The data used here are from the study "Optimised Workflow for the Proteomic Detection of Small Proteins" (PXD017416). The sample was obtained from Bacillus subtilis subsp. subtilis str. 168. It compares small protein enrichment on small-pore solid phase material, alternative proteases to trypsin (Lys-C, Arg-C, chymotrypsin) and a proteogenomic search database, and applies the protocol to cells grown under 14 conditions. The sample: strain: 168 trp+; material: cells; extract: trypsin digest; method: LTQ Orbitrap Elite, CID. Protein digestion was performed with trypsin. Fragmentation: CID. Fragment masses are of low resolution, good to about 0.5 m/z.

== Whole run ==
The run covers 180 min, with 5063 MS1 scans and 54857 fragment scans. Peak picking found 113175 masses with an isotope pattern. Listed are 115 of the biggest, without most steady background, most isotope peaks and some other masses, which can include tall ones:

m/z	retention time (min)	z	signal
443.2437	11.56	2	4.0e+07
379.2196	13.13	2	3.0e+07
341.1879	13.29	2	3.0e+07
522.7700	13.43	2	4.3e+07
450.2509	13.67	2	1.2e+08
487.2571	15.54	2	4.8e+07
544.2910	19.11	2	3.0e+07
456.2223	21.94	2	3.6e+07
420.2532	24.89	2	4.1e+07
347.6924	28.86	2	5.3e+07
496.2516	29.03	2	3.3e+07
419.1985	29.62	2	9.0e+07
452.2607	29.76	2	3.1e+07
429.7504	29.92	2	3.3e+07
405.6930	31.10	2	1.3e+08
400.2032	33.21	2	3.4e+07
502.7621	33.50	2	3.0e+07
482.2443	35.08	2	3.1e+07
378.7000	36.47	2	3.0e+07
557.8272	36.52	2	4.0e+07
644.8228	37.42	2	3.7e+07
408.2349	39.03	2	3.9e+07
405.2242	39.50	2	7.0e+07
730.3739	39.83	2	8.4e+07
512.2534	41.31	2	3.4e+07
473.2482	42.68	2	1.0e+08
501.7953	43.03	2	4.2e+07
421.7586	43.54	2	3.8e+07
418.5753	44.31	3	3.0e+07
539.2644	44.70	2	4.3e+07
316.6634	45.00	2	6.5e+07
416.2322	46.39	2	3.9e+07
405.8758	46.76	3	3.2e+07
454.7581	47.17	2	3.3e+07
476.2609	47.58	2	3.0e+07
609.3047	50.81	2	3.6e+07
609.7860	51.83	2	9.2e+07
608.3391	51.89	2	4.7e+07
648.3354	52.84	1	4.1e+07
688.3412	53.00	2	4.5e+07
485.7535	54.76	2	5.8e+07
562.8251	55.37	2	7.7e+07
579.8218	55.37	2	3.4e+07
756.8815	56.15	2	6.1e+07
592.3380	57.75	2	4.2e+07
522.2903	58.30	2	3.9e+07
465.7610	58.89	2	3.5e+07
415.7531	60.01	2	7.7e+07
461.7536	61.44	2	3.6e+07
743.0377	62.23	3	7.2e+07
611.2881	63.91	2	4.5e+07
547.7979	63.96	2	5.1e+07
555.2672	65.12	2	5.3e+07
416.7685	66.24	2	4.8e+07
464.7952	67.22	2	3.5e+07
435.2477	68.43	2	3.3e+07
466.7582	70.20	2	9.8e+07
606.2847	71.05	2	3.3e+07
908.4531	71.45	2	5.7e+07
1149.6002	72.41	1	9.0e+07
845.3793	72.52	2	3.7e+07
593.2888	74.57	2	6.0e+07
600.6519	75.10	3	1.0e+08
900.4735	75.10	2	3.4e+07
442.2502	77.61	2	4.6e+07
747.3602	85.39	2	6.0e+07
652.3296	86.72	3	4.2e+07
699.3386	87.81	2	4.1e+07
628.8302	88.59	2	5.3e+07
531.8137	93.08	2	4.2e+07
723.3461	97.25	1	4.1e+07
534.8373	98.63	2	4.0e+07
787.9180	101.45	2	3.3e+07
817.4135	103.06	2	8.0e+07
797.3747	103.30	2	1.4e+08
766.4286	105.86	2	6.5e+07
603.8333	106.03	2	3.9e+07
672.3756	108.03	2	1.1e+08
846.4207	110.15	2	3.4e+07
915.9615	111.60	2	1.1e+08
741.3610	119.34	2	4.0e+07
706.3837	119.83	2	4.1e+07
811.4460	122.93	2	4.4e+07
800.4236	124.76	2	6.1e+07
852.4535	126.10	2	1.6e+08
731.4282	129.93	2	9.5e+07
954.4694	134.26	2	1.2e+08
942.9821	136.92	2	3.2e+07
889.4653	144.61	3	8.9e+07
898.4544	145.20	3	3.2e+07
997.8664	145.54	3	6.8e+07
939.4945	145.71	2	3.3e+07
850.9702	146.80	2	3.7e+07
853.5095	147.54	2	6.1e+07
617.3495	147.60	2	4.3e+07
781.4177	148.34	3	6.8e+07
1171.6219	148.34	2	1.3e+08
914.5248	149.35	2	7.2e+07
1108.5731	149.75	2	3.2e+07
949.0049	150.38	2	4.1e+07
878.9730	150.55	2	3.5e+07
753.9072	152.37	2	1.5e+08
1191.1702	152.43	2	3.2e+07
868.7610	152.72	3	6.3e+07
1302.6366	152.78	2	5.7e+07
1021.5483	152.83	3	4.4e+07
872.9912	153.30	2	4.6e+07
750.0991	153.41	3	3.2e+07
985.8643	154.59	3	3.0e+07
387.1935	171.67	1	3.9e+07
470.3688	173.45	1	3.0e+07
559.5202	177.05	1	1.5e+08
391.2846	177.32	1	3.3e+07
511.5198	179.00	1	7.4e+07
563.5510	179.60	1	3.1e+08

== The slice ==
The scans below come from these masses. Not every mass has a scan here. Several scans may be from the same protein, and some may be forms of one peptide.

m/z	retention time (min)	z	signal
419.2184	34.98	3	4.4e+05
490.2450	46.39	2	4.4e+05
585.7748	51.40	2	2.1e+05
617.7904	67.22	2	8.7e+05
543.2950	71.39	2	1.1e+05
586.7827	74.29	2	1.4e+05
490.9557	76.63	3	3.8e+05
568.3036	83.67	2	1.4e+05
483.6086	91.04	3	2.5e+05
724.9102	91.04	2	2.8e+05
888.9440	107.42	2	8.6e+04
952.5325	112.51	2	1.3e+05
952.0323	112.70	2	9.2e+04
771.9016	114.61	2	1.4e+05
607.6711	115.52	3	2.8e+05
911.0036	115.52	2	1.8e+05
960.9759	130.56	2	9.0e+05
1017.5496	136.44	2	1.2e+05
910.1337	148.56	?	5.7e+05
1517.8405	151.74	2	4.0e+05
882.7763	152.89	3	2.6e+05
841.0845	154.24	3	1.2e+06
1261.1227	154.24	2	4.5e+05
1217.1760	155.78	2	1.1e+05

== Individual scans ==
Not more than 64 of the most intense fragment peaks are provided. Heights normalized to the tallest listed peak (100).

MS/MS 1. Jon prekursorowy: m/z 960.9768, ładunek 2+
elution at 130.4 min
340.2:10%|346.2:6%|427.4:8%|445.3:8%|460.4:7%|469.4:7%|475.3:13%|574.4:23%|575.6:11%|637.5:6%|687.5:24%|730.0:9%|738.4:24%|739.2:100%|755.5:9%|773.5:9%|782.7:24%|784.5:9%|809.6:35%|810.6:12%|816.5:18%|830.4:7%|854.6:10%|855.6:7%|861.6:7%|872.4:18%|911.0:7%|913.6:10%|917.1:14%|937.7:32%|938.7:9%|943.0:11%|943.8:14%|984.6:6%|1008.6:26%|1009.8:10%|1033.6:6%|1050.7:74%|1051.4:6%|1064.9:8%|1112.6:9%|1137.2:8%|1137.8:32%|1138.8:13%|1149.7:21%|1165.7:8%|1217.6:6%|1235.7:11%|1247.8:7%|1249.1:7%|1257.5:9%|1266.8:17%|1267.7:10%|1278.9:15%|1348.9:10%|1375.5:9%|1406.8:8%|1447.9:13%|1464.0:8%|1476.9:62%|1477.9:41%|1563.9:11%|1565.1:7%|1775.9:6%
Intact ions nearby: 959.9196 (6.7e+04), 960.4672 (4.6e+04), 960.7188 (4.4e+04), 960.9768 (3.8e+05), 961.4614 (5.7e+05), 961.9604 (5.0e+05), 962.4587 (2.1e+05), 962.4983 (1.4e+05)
Assignment: EDLSPLEEAQAYDSLLK (0.99)
Assigned peaks:
340.2,b3-H2O
427.4,b4-H2O
445.3,b4
460.4,y4
469.4,y8++
637.5,b6-H2O
730.0,y13-H2O++
739.2,y13++
773.5,y14-H2O++
782.7,y14++
784.5,b7
809.6,y7
810.6,y7 M+1
913.6,b8
937.7,y8
938.7,y8 M+1
984.6,b9
1008.6,y9
1009.8,y9 M+1
1112.6,b10
1137.8,y10
1138.8,y10 M+1
1165.7,b11-H2O
1266.8,y11
1267.7,y11 M+1
1476.9,y13
1477.9,y13 M+1
1563.9,y14
1565.1,y14 M+1

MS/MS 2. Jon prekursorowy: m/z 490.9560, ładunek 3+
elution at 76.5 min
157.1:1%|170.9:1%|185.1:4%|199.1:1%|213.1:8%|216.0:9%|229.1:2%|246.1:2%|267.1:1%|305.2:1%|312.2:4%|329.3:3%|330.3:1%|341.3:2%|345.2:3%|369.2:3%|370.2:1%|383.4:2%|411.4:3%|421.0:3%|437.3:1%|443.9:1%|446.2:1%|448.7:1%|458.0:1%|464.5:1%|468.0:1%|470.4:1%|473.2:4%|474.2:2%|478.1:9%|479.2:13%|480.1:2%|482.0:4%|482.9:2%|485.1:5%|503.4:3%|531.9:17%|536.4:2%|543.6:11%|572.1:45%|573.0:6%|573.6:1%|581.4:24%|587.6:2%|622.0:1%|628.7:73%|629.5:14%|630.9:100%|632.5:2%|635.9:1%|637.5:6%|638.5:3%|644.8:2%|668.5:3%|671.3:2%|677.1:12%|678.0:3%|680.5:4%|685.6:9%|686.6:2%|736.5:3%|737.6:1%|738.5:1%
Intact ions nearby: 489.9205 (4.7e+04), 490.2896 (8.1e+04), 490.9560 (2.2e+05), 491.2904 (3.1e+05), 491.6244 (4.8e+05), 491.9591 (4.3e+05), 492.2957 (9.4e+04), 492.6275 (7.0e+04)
Assignment: TNLGIQVIEEVKK (0.75); else something else (0.25)
Assigned peaks:
216.0,b2
312.2,b3-NH3
329.3,b3
369.2,b4-NH3
370.2,b4-NH3 M+1
478.1,y8-H2O++
503.4,y4
543.6,y9++
572.1,y10++
628.7,y11++
632.5,y5
685.6,y12++

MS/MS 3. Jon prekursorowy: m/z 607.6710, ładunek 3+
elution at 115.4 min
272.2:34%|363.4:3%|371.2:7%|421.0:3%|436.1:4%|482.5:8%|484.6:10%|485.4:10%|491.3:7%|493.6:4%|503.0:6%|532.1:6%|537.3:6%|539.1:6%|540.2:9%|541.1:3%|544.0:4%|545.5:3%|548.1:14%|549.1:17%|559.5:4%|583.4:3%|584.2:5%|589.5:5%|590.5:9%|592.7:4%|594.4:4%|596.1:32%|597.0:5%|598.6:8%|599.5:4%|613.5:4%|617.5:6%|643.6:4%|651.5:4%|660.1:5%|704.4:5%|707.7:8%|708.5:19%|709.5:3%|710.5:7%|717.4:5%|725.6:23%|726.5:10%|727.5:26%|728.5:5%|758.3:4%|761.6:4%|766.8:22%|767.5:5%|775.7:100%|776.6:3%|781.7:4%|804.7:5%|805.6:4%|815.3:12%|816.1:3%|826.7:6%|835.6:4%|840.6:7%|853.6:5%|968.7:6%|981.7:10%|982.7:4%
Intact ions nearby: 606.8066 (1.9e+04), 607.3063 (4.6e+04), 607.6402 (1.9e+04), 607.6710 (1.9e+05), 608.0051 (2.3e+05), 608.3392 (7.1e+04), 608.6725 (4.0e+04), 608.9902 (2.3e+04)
Assignment: QLEQLIQQLNQNVPR (0.99)
Assigned peaks:
272.2,y2
421.0,y7++
485.4,y4
548.1,b9++
549.1,y9++
596.1,b10-H2O++
613.5,y5
708.5,b6-NH3
725.6,b6
726.5,b6 M+1
727.5,y6
728.5,y6 M+1
766.8,b13-H2O++
775.7,b13++
815.3,b14-H2O++
840.6,y7
853.6,b7
968.7,y8
981.7,b8
982.7,b8 M+1

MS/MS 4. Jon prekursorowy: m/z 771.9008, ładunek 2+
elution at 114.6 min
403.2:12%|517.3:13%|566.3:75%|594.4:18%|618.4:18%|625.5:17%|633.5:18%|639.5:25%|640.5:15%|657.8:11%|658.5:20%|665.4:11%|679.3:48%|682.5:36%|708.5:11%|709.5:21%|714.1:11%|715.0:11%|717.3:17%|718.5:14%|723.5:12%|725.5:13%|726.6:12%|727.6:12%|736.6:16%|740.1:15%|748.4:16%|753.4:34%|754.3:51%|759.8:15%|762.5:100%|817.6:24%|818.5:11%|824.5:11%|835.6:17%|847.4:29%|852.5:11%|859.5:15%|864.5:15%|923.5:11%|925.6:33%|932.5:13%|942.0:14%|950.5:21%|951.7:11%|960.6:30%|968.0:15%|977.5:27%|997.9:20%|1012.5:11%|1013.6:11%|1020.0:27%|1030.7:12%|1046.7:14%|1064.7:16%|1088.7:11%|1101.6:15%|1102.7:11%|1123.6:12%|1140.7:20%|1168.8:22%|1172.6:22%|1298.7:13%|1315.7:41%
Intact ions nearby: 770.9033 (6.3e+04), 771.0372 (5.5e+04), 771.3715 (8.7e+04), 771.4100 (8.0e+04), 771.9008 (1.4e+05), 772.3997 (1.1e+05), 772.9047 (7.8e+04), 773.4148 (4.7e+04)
Assignment: NIFNEFVIYQQK (0.99)
Assigned peaks:
403.2,y3
566.3,y4
618.4,b5
658.5,y10++
679.3,y5
715.0,y11++
748.4,b6-NH3
762.5,prec-H2O++
847.4,b7-NH3
864.5,b7
925.6,y7
960.6,b8-NH3
977.5,b8
1123.6,b9-NH3
1140.7,b9
1168.8,y9
1298.7,y10-NH3
1315.7,y10

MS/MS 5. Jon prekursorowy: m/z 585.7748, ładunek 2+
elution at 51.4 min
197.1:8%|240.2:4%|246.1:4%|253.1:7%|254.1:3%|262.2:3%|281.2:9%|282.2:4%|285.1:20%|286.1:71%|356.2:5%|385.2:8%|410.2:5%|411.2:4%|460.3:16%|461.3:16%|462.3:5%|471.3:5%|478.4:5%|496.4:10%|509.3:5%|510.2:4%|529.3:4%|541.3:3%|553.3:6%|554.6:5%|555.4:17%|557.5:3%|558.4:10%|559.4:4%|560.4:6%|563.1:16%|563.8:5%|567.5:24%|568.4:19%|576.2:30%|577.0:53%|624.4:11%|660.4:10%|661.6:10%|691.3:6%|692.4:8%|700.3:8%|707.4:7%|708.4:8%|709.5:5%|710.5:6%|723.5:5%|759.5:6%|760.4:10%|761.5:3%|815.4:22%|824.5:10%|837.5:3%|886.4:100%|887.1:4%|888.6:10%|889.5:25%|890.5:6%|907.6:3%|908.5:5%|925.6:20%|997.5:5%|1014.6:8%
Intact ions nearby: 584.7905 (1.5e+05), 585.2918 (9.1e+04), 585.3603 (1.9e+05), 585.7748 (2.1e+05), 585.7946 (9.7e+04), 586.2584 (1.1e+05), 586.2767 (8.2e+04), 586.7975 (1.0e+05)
Assignment: MNSKDVFSDK (0.55); else something else (0.45)
Assigned peaks:
246.1,b2
262.2,y2
461.3,b4
462.3,b4 M+1
496.4,y4
558.4,b5-H2O
576.2,b5
577.0,prec-H2O++
692.4,y6-H2O
710.5,y6
907.6,y8-H2O
908.5,y8-NH3
925.6,y8

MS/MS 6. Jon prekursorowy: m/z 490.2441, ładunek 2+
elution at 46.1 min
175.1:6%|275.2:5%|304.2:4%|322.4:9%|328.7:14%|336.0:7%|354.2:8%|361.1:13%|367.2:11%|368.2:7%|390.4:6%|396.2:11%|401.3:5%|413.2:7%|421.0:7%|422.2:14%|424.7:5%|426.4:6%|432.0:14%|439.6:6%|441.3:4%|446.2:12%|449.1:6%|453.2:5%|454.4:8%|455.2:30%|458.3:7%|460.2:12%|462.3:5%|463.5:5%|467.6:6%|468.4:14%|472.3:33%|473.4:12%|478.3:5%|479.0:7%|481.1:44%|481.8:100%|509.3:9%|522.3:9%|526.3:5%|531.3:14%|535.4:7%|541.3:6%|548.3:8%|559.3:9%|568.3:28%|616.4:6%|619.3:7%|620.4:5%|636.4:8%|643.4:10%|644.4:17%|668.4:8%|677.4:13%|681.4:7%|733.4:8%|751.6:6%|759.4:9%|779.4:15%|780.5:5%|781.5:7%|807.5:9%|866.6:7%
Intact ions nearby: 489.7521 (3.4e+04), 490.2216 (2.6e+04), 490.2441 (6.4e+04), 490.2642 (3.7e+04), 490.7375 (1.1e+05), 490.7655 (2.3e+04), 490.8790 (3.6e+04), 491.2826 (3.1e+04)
Assignment: GYDIVAGER (0.99)
Assigned peaks:
175.1,y1
304.2,y2
336.0,b3
361.1,y3
481.1,prec-H2O++
531.3,y5
548.3,b5
619.3,b6
644.4,y6
759.4,y7

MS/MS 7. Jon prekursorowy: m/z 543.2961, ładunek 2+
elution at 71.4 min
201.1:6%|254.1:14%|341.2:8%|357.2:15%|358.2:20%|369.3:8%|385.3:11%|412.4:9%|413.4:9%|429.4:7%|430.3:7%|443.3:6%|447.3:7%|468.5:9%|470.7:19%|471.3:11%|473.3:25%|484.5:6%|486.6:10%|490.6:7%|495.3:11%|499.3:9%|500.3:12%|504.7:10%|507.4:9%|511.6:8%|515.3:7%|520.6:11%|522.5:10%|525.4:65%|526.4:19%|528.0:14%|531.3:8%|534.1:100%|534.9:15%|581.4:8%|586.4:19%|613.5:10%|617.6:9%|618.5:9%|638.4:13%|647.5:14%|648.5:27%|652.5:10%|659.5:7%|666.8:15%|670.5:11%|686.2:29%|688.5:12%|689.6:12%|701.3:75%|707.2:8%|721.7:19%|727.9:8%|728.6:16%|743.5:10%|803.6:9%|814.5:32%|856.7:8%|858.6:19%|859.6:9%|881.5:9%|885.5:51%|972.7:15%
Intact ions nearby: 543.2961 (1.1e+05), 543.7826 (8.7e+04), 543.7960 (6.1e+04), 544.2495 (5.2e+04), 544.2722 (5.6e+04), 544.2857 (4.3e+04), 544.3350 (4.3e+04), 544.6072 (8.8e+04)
Assignment: LSAIDLDPNK (0.99)
Assigned peaks:
201.1,b2
254.1,b3-H2O
341.2,y3-NH3
358.2,y3
385.3,b4
443.3,y8++
473.3,y4
500.3,b5
534.1,prec-H2O++
586.4,y5
613.5,b6
701.3,y6
728.6,b7
814.5,y7
885.5,y8
972.7,y9

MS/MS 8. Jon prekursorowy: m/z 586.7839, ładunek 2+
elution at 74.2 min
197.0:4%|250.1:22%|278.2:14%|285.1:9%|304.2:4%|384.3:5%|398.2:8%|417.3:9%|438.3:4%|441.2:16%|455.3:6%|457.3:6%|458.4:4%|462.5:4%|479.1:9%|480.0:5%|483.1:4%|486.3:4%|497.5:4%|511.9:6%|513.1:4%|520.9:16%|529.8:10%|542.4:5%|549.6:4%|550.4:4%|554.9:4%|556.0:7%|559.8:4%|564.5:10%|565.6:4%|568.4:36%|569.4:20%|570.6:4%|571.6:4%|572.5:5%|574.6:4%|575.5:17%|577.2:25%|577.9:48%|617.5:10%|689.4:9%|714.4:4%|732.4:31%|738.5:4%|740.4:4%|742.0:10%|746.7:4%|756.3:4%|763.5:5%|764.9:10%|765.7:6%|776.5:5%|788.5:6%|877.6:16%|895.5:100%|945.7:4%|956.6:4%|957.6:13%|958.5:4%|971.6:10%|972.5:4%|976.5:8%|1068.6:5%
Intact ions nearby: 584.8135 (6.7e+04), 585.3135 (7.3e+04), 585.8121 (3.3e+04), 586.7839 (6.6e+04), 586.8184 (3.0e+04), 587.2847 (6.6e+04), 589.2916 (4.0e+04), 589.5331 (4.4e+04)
Assignment: NYYDSIIER (0.99)
Assigned peaks:
250.1,a2
278.2,b2
304.2,y2
417.3,y3
441.2,b3
520.9,y8-H2O++
529.8,y8++
577.9,prec-H2O++
617.5,y5
714.4,y6-H2O
732.4,y6
756.3,b6
895.5,y7

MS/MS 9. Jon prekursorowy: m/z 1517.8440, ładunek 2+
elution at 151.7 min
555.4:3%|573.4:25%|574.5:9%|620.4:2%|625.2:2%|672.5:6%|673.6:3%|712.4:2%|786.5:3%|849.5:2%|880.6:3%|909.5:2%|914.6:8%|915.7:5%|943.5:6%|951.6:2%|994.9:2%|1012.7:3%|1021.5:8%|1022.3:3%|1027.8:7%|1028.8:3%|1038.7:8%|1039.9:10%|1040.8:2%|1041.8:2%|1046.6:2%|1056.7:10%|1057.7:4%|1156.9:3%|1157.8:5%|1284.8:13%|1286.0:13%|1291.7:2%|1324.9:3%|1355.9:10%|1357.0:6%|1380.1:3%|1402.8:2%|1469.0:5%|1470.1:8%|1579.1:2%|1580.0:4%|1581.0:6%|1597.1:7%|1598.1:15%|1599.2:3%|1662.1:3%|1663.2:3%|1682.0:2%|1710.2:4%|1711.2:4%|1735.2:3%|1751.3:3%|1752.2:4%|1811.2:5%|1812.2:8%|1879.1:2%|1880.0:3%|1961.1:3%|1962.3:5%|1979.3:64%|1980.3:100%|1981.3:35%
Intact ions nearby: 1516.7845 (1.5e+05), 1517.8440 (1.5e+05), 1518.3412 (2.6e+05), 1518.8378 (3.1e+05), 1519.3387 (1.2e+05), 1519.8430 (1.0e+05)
Assignment: ATTVENLDVIPATIQLAGAEIELVPTISR (0.90)
Assigned peaks:
555.4,y5-H2O
573.4,y5
574.5,y5 M+1
672.5,y6
673.6,y6 M+1
712.4,b7-NH3
914.6,y8
943.5,b9
1027.8,y9
1038.7,b10-H2O
1039.9,b10-NH3
1040.8,b10-NH3 M+1
1056.7,b10
1057.7,b10 M+1
1156.9,y10
1284.8,y12
1355.9,y13
1357.0,y13 M+1
1469.0,y14
1579.1,y15-H2O
1580.0,y15-NH3
1597.1,y15
1662.1,b16-H2O
1663.2,b16-H2O M+1
1710.2,y16
1711.2,y16 M+1
1811.2,y17
1879.1,b19
1880.0,b19 M+1
1961.1,y19-H2O
1962.3,y19-NH3
1979.3,y19

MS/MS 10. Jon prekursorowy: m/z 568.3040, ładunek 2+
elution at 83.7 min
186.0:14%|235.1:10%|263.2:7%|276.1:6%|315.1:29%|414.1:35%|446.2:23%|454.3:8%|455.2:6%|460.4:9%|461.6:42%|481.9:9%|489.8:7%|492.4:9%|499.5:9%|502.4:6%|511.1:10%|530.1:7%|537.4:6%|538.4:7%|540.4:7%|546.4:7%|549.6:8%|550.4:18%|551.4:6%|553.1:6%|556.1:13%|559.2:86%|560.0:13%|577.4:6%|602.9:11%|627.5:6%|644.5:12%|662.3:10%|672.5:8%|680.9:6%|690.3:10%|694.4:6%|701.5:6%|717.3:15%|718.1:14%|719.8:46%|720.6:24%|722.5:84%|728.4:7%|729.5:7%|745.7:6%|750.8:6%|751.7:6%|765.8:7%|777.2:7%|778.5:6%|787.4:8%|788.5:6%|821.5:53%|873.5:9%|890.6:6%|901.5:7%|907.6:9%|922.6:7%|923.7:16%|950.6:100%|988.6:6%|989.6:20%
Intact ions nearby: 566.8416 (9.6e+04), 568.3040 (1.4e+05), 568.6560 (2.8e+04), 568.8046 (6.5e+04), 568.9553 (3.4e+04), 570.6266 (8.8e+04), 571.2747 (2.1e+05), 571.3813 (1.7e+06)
Assignment: [Carbamidomethyl]-GAEVYLDLAK (0.70); else something else (0.30)
Assigned peaks:
186.0,b2
315.1,b3
414.1,b4
446.2,y4
577.4,b5
662.3,a6
690.3,b6
722.5,y6
787.4,b7-H2O
821.5,y7
950.6,y8
989.6,b9

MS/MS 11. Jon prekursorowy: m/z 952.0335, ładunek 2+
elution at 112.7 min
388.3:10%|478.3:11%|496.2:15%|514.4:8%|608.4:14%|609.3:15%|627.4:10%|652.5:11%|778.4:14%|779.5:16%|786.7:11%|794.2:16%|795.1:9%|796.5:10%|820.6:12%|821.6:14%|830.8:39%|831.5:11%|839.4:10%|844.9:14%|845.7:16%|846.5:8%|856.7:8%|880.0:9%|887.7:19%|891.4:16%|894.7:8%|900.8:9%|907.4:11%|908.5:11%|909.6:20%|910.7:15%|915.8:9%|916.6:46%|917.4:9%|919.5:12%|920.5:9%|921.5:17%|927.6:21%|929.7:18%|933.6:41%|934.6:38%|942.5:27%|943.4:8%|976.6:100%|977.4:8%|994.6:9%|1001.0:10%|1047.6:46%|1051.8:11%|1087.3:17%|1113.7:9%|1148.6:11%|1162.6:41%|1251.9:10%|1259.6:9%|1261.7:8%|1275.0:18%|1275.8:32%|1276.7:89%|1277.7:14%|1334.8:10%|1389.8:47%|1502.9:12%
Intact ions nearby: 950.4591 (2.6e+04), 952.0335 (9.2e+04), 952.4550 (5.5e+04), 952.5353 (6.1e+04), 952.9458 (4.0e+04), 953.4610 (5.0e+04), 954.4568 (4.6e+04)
Assignment: TLSVILNDAPNITYAAVK (0.99)
Assigned peaks:
388.3,y4
514.4,b5
627.4,b6
652.5,y6
839.4,b8-NH3
909.6,b9-H2O
927.6,b9
976.6,y9
977.4,y9 M+1
1047.6,y10
1162.6,y11
1251.9,b12
1259.6,y12-NH3
1276.7,y12
1277.7,y12 M+1
1334.8,b13-H2O
1389.8,y13
1502.9,y14

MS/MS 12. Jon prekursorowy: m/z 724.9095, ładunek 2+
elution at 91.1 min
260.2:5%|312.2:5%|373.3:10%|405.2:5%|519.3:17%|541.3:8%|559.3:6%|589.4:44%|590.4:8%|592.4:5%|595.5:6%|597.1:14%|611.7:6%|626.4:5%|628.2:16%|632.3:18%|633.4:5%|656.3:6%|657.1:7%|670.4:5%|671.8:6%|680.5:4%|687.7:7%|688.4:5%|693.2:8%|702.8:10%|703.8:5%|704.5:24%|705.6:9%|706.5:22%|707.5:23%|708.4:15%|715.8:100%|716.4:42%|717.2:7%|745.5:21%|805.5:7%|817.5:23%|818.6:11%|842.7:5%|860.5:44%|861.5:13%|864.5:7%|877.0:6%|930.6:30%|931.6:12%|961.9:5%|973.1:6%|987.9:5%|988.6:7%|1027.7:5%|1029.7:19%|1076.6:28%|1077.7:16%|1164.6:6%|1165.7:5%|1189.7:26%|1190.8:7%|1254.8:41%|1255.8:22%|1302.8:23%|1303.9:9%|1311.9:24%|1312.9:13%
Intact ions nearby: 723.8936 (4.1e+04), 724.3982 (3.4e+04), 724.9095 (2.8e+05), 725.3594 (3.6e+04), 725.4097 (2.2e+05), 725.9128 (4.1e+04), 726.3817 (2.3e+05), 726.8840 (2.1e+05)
Assignment: HGPQVLIDTDLLK (0.99)
Assigned peaks:
260.2,y2
373.3,y3
519.3,b5
589.4,y5
590.4,y5 M+1
628.2,y11++
632.3,b6
633.4,b6 M+1
704.5,y6
705.6,y6 M+1
715.8,prec-H2O++
745.5,b7
817.5,y7
818.6,y7 M+1
860.5,b8
861.5,b8 M+1
930.6,y8
931.6,y8 M+1
1029.7,y9
1076.6,b10
1077.7,b10 M+1
1189.7,b11
1190.8,b11 M+1
1254.8,y11
1255.8,y11 M+1
1302.8,b12
1303.9,b12 M+1
1311.9,y12
1312.9,y12 M+1

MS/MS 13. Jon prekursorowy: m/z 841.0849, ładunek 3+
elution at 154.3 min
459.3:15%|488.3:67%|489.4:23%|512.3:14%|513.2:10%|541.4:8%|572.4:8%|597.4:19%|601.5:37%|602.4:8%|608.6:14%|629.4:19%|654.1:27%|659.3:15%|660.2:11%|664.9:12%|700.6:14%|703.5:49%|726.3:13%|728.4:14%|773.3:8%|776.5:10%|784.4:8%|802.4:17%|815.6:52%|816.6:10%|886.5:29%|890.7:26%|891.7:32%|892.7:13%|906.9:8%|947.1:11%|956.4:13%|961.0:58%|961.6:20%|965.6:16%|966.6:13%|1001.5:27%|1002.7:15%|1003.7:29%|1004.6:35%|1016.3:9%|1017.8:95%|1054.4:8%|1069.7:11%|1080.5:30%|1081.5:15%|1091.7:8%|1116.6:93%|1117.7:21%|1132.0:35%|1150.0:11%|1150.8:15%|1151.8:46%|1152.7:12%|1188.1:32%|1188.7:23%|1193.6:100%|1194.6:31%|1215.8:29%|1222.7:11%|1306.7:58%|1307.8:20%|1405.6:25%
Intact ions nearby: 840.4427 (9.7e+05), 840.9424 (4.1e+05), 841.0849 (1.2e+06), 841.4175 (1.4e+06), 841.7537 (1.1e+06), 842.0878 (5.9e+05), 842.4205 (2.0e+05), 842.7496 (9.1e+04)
Assignment: ADVEQC[Carbamidomethyl]VYDILVDDADVIDIIK (0.99)
Assigned peaks:
488.3,y4
489.4,y4 M+1
601.5,y5
602.4,y5 M+1
608.6,y11++
654.1,b11++
664.9,y12++
700.6,y6
703.5,b12++
784.4,b7-H2O
802.4,b7
815.6,y7
816.6,y7 M+1
886.5,y8
961.0,b17++
1001.5,y9
1017.8,b18++
1054.4,y18++
1080.5,b9
1081.5,b9 M+1
1116.6,y10
1117.7,y10 M+1
1132.0,b20++
1188.1,b21++
1193.6,b10
1194.6,b10 M+1
1215.8,y11
1306.7,b11
1307.8,b11 M+1
1405.6,b12

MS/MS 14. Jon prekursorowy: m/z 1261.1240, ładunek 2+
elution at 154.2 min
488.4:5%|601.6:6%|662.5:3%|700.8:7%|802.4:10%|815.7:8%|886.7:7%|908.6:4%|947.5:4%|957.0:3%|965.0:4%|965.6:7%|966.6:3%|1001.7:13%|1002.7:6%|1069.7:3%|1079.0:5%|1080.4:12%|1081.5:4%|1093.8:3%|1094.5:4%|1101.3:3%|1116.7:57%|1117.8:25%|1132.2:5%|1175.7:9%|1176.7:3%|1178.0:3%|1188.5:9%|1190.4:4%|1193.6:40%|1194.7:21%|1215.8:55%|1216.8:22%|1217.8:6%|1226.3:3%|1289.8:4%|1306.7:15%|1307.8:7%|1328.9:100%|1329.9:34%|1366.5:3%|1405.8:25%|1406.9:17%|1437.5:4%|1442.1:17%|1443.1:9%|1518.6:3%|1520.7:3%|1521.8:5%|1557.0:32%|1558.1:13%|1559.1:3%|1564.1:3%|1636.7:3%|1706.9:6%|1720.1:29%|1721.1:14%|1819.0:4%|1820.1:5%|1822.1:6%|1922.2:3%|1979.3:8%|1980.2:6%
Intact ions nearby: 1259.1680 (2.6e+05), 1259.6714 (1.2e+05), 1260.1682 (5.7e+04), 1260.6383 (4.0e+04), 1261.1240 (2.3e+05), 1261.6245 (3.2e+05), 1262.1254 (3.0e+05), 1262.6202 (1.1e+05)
The same neutral mass as scan 13, in a different charge state and at about the same time. Shared peaks include that scan's y4, y5, y6, y7, y8, y9, y10 and y11.
Assignment: ADVEQC[Carbamidomethyl]VYDILVDDADVIDIIK (0.99)
Assigned peaks:
488.4,y4
601.6,y5
700.8,y6
802.4,b7
815.7,y7
886.7,y8
947.5,b8-H2O
965.6,b8
966.6,b8 M+1
1001.7,y9
1002.7,y9 M+1
1080.4,b9
1081.5,b9 M+1
1116.7,y10
1117.8,y10 M+1
1175.7,b10-H2O
1193.6,b10
1194.7,b10 M+1
1215.8,y11
1216.8,y11 M+1
1289.8,b11-NH3
1306.7,b11
1307.8,b11 M+1
1328.9,y12
1329.9,y12 M+1
1405.8,b12
1406.9,b12 M+1
1442.1,y13
1443.1,y13 M+1
1520.7,b13
1557.0,y14
1558.1,y14 M+1
1706.9,b15
1720.1,y15
1721.1,y15 M+1
1819.0,y16
1820.1,y16 M+1

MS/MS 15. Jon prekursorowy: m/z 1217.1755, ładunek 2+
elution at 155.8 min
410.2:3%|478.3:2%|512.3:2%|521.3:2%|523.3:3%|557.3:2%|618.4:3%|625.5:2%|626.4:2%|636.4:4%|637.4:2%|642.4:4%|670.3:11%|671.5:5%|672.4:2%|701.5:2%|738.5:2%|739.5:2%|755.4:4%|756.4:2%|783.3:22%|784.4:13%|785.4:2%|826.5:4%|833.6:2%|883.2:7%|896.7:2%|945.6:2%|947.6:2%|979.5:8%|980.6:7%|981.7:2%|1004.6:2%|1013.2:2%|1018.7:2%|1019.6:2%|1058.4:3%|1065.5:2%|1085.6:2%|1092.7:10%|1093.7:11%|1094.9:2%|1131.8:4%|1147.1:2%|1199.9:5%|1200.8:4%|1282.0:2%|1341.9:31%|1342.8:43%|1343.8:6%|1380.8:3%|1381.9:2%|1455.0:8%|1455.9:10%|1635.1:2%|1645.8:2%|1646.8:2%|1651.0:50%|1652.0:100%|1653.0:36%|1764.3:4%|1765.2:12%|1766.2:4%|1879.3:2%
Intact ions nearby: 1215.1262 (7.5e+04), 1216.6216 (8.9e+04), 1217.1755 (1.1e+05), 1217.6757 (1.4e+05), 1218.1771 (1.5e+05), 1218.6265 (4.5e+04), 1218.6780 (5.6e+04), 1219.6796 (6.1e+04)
Assignment: FFDFIIPVIPIINASNSGDILK (0.90)
Assigned peaks:
410.2,b3
642.4,a5
670.3,b5
755.4,a6
783.3,b6
784.4,b6 M+1
833.6,y8
979.5,b8
1018.7,y10
1092.7,b9
1131.8,y11
1341.9,y13
1455.0,y14
1651.0,y16
1764.3,y17

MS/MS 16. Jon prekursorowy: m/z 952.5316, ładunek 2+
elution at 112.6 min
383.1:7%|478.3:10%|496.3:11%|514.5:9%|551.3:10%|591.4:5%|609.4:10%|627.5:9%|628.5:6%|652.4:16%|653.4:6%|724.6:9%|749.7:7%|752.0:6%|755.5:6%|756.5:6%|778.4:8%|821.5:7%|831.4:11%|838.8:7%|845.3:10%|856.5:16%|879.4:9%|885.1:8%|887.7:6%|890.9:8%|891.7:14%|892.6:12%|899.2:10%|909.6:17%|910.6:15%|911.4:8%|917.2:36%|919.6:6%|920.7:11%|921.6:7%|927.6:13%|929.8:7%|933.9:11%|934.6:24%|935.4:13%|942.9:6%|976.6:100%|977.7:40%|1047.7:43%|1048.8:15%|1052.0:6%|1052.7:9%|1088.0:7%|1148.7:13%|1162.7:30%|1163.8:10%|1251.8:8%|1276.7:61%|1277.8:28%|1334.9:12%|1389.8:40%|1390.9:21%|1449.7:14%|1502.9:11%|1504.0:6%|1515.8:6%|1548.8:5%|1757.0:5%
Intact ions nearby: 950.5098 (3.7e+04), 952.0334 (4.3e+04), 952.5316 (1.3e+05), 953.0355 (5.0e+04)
Assignment: TLSVILNDAPNITYAAVK with an M+1 precursor (0.99)
Assigned peaks:
383.1,b4-H2O
496.3,b5-H2O
514.5,b5
551.3,y5
609.4,b6-H2O
627.5,b6
652.4,y6
653.4,y6 M+1
724.6,b7-NH3
752.0,y14++
845.3,y16++
856.5,b8
909.6,b9-H2O
927.6,b9
976.6,y9
977.7,y9 M+1
1047.7,y10
1048.8,y10 M+1
1162.7,y11
1163.8,y11 M+1
1251.8,b12
1276.7,y12
1277.8,y12 M+1
1334.9,b13-H2O
1389.8,y13
1390.9,y13 M+1
1502.9,y14
1504.0,y14 M+1
1515.8,b14
1757.0,b17

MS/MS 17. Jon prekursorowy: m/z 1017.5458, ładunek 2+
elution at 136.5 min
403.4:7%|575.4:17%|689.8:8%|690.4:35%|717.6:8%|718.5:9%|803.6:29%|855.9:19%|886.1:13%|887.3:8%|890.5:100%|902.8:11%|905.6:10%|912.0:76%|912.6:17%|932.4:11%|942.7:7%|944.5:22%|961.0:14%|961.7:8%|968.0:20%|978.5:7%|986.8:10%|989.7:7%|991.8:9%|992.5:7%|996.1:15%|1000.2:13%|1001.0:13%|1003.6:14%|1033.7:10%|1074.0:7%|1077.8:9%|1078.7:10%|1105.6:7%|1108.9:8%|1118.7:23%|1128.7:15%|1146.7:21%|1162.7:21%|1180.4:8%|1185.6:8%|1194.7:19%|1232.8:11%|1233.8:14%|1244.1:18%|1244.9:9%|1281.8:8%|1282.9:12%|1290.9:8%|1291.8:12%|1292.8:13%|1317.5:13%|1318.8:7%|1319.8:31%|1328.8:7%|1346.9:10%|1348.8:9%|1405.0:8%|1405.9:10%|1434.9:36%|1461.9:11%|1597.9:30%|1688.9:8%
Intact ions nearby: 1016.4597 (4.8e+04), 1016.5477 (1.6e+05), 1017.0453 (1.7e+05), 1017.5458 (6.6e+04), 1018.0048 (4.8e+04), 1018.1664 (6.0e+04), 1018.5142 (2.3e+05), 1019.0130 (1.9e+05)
Assignment: unidentified

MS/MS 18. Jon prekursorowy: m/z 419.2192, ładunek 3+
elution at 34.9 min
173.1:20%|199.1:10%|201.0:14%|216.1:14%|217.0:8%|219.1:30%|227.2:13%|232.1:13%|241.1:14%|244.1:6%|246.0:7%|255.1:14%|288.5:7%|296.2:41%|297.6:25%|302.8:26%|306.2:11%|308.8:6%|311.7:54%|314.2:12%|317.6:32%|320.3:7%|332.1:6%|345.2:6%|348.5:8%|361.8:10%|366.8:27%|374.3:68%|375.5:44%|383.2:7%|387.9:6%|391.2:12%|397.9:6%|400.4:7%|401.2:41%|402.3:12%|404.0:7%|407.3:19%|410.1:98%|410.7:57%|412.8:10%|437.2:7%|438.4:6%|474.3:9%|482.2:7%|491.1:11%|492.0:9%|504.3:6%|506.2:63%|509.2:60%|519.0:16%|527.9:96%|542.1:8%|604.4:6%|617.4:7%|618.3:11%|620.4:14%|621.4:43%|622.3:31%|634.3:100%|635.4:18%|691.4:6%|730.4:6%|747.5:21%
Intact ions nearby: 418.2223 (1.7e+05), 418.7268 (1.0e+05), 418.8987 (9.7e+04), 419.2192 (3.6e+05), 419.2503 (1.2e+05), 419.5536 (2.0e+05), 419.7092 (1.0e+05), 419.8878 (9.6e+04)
Assignment: AHQTALQDFPK (0.99)
Assigned peaks:
227.2,y2-NH3
244.1,y2
255.1,b5++
302.8,b6-H2O++
311.7,b6++
317.6,y5++
366.8,b7-H2O++
374.3,y6++
391.2,y3
410.1,y7++
506.2,y4
509.2,b5
604.4,b6-H2O
634.3,y5
635.4,y5 M+1
730.4,y6-NH3
747.5,y6

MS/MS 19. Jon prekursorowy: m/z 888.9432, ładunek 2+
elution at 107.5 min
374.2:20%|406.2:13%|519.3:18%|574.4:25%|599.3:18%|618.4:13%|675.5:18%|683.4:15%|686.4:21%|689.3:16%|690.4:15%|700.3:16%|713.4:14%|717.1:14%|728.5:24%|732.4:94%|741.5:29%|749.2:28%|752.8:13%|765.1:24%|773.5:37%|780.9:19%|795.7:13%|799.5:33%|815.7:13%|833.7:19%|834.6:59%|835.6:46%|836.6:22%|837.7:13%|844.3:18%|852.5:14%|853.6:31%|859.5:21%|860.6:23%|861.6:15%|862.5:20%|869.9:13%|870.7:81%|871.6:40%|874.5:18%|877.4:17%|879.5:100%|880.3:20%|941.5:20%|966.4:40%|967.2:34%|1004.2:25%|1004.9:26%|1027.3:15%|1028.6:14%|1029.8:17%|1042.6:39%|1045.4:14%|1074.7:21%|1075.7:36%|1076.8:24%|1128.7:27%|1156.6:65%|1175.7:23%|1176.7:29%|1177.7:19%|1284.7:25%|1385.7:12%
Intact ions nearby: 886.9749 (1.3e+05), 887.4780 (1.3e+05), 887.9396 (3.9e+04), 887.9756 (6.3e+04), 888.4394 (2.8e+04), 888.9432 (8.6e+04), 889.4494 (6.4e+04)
Assignment: ESYLQNYFGTTVNIK (0.99)
Assigned peaks:
374.2,y3
574.4,y5
675.5,y6
732.4,y7
780.9,y13++
862.5,y8-NH3
879.5,y8
880.3,y8 M+1
1042.6,y9
1045.4,b8
1156.6,y10
1284.7,y11
1385.7,b12-H2O

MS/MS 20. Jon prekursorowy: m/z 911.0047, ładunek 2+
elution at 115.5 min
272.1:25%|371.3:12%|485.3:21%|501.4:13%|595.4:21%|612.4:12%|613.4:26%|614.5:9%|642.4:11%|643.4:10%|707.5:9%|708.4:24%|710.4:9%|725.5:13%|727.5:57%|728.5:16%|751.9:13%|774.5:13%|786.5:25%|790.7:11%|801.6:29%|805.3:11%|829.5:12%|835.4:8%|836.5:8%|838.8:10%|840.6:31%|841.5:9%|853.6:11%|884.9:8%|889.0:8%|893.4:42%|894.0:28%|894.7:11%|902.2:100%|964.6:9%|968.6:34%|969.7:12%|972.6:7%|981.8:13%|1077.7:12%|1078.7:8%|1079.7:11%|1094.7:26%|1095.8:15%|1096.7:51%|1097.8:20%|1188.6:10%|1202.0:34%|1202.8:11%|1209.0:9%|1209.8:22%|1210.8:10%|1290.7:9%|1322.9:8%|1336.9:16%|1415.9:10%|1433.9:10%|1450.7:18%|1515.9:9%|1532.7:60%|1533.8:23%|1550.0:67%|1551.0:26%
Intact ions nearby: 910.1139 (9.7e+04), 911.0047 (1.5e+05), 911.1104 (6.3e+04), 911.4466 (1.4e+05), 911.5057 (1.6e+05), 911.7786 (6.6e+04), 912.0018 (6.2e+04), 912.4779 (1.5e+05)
The same neutral mass as scan 3, in a different charge state and at about the same time. Recurring here: scan 3's b7, b8, y2, y4, y5, y6, y7 and y8.
Assignment: QLEQLIQQLNQNVPR (0.99)
Assigned peaks:
272.1,y2
371.3,y3 or b3
485.3,y4
595.4,b5-NH3 or y5-H2O
612.4,b5
613.4,y5
614.5,y5 M+1
707.5,b6-H2O
708.4,b6-NH3
710.4,y6-NH3
725.5,b6
727.5,y6
728.5,y6 M+1
790.7,y13++
836.5,b7-NH3
840.6,y7
841.5,y7 M+1
853.6,b7
902.2,prec-H2O++
964.6,b8-NH3
968.6,y8
969.7,y8 M+1
981.8,b8
1077.7,b9-NH3
1079.7,y9-NH3
1094.7,b9
1095.8,b9 M+1
1096.7,y9
1097.8,y9 M+1
1209.8,y10
1210.8,y10 M+1
1322.9,y11
1336.9,b11
1433.9,y12-NH3 or b12-NH3
1450.7,b12 or y12
1550.0,b13
1551.0,b13 M+1

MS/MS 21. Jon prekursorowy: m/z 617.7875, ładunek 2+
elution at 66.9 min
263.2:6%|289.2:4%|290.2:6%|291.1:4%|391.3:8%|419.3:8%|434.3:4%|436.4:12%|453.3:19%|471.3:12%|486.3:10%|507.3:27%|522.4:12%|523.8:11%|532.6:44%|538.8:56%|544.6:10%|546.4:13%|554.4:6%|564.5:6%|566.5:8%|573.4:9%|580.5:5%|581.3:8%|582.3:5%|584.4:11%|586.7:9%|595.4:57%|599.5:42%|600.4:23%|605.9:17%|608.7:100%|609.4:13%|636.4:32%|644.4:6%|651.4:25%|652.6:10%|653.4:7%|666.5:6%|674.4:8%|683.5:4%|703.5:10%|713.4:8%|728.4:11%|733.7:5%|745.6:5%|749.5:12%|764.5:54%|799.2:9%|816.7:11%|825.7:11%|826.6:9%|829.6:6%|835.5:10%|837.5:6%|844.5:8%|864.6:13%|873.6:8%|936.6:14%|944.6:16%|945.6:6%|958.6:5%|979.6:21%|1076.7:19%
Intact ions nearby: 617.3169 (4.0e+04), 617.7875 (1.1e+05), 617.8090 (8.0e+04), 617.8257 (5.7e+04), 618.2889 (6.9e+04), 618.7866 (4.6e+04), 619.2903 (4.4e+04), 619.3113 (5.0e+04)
Assignment: [Carbamidomethyl]-TPDDLEAFNR (0.85); else something else (0.15)
Assigned peaks:
289.2,y2
419.3,y3-NH3
436.4,y3
486.3,b4
507.3,y4
538.8,y9++
581.3,b5-H2O
599.5,b5
608.7,prec-H2O++
636.4,y5
728.4,b6
749.5,y6
864.6,y7
979.6,y8
1076.7,y9

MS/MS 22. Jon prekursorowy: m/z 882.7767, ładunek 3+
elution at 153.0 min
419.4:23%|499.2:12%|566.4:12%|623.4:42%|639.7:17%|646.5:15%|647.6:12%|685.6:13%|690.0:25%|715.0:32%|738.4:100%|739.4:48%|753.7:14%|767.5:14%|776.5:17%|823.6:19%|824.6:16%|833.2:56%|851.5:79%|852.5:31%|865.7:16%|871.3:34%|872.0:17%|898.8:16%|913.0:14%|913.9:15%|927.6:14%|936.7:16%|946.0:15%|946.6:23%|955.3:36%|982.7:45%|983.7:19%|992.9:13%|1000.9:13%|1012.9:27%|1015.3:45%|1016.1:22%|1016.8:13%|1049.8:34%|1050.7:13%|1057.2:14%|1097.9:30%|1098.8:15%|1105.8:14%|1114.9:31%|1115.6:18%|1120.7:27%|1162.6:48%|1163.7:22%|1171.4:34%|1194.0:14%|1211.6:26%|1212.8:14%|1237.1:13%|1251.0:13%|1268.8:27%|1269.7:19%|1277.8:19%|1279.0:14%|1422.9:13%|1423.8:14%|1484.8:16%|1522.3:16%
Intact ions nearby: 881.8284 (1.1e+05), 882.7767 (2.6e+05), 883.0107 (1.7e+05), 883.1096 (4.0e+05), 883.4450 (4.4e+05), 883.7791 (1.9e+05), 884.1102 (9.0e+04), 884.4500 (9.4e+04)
Assignment: IGHLLIEC[Carbamidomethyl]ILDTGNDMIDGFIMR (0.99)
Assigned peaks:
419.4,y3
566.4,y4
623.4,y5
639.7,b11++
685.6,y12++
690.0,b12++
738.4,y6
739.4,y6 M+1
776.5,b7
833.2,b15++
851.5,y7
852.5,y7 M+1
898.8,b16++
936.7,b8
955.3,b17++
982.7,y8
983.7,y8 M+1
1000.9,y17++
1012.9,b18++
1049.8,b9
1050.7,b9 M+1
1057.2,y18++
1097.9,y9
1098.8,y9 M+1
1105.8,b20-H2O++
1114.9,b20++
1162.6,b10
1163.7,b10 M+1
1171.4,b21++
1211.6,y10
1212.8,y10 M+1
1268.8,y11
1269.7,y11 M+1
1277.8,b11
1279.0,b11 M+1
1484.8,y13

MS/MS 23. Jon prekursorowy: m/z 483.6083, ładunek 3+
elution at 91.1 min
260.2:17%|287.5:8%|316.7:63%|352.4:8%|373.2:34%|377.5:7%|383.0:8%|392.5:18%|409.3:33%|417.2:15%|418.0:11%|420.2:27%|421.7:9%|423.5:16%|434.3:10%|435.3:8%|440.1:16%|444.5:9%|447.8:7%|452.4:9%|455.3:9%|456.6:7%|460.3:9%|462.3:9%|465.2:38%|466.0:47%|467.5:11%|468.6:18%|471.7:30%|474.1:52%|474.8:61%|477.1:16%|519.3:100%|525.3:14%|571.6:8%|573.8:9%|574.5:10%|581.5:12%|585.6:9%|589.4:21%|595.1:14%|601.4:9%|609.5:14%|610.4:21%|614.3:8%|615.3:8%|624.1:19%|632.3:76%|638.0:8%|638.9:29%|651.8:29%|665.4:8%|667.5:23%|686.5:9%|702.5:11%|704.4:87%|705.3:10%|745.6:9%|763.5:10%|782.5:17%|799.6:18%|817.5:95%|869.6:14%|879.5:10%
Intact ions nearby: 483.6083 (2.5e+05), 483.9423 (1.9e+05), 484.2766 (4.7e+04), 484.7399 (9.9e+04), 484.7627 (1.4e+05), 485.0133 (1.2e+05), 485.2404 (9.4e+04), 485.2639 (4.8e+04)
Same neutral mass as scan 12, in a different charge state and at about the same time. The peaks in common include scan 12's b5, b6, y2, y5, y6 and y7.
Assignment: HGPQVLIDTDLLK (0.99)
Assigned peaks:
260.2,y2
316.7,b6++
373.2,y3 or b7++
409.3,y7++
420.2,b4
466.0,y8++
519.3,b5
589.4,y5
614.3,b6-H2O
632.3,b6
651.8,b12++
704.4,y6
705.3,y6 M+1
817.5,y7

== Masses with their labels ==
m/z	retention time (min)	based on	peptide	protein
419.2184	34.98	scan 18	AHQTALQDFPK	yutE
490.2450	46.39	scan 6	GYDIVAGER	spo0J
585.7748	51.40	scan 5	MNSKDVFSDK (uncertain)	yobI, if the peptide is right
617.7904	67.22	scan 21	[Carbamidomethyl]-TPDDLEAFNR	yraA
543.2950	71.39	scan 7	LSAIDLDPNK	yobI
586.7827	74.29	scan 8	NYYDSIIER	yobI
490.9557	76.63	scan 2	TNLGIQVIEEVKK (uncertain)	soj, if the peptide is right
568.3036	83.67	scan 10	[Carbamidomethyl]-GAEVYLDLAK (uncertain)	soj, if the peptide is right
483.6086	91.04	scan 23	HGPQVLIDTDLLK	yraA
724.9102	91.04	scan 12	HGPQVLIDTDLLK	yraA
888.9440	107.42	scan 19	ESYLQNYFGTTVNIK	spo0J
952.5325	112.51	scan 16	TLSVILNDAPNITYAAVK with an M+1 precursor	yobI
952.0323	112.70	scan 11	TLSVILNDAPNITYAAVK	yobI
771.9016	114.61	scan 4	NIFNEFVIYQQK	yobI
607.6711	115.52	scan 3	QLEQLIQQLNQNVPR	spo0J
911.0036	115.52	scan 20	QLEQLIQQLNQNVPR	spo0J
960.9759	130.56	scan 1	EDLSPLEEAQAYDSLLK	spo0J
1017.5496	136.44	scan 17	not assigned	-
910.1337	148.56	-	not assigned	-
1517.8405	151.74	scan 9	ATTVENLDVIPATIQLAGAEIELVPTISR	soj
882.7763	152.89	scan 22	IGHLLIEC[Carbamidomethyl]ILDTGNDMIDGFIMR	yutE
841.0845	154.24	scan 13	ADVEQC[Carbamidomethyl]VYDILVDDADVIDIIK	soj
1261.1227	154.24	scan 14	ADVEQC[Carbamidomethyl]VYDILVDDADVIDIIK	soj
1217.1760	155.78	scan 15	FFDFIIPVIPIINASNSGDILK	yobI

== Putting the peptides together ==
- Scans 1, 3, 6, 19 and 20: 4 peptides of Stage 0 sporulation protein J (spo0J, P26497). These scans cover residues 71-79, 116-132, 207-221 and 238-252 of its 282 residues.
- Scans 4, 7, 8, 11, 15 and 16: 5 peptides of Uncharacterized membrane protein YobI (yobI, O34784). These scans cover residues 316-337, 369-390, 675-683 and 818-835 of its 1201 residues. Scan 5 may belong here too.
- Scans 9, 13 and 14: 2 peptides of Sporulation initiation inhibitor protein Soj (soj, P37522). These scans cover residues 54-104 of its 253 residues. Scans 2 and 10 may belong here too.
- Scans 12, 21 and 23: 2 peptides of Putative cysteine protease YraA (yraA, O06006). These scans cover residues 104-116 and 153-162 of its 169 residues.
- Scans 18 and 22: 2 peptides of Putative RNase YutE (yutE, O32126). These scans cover residues 41-63 and 117-127 of its 144 residues.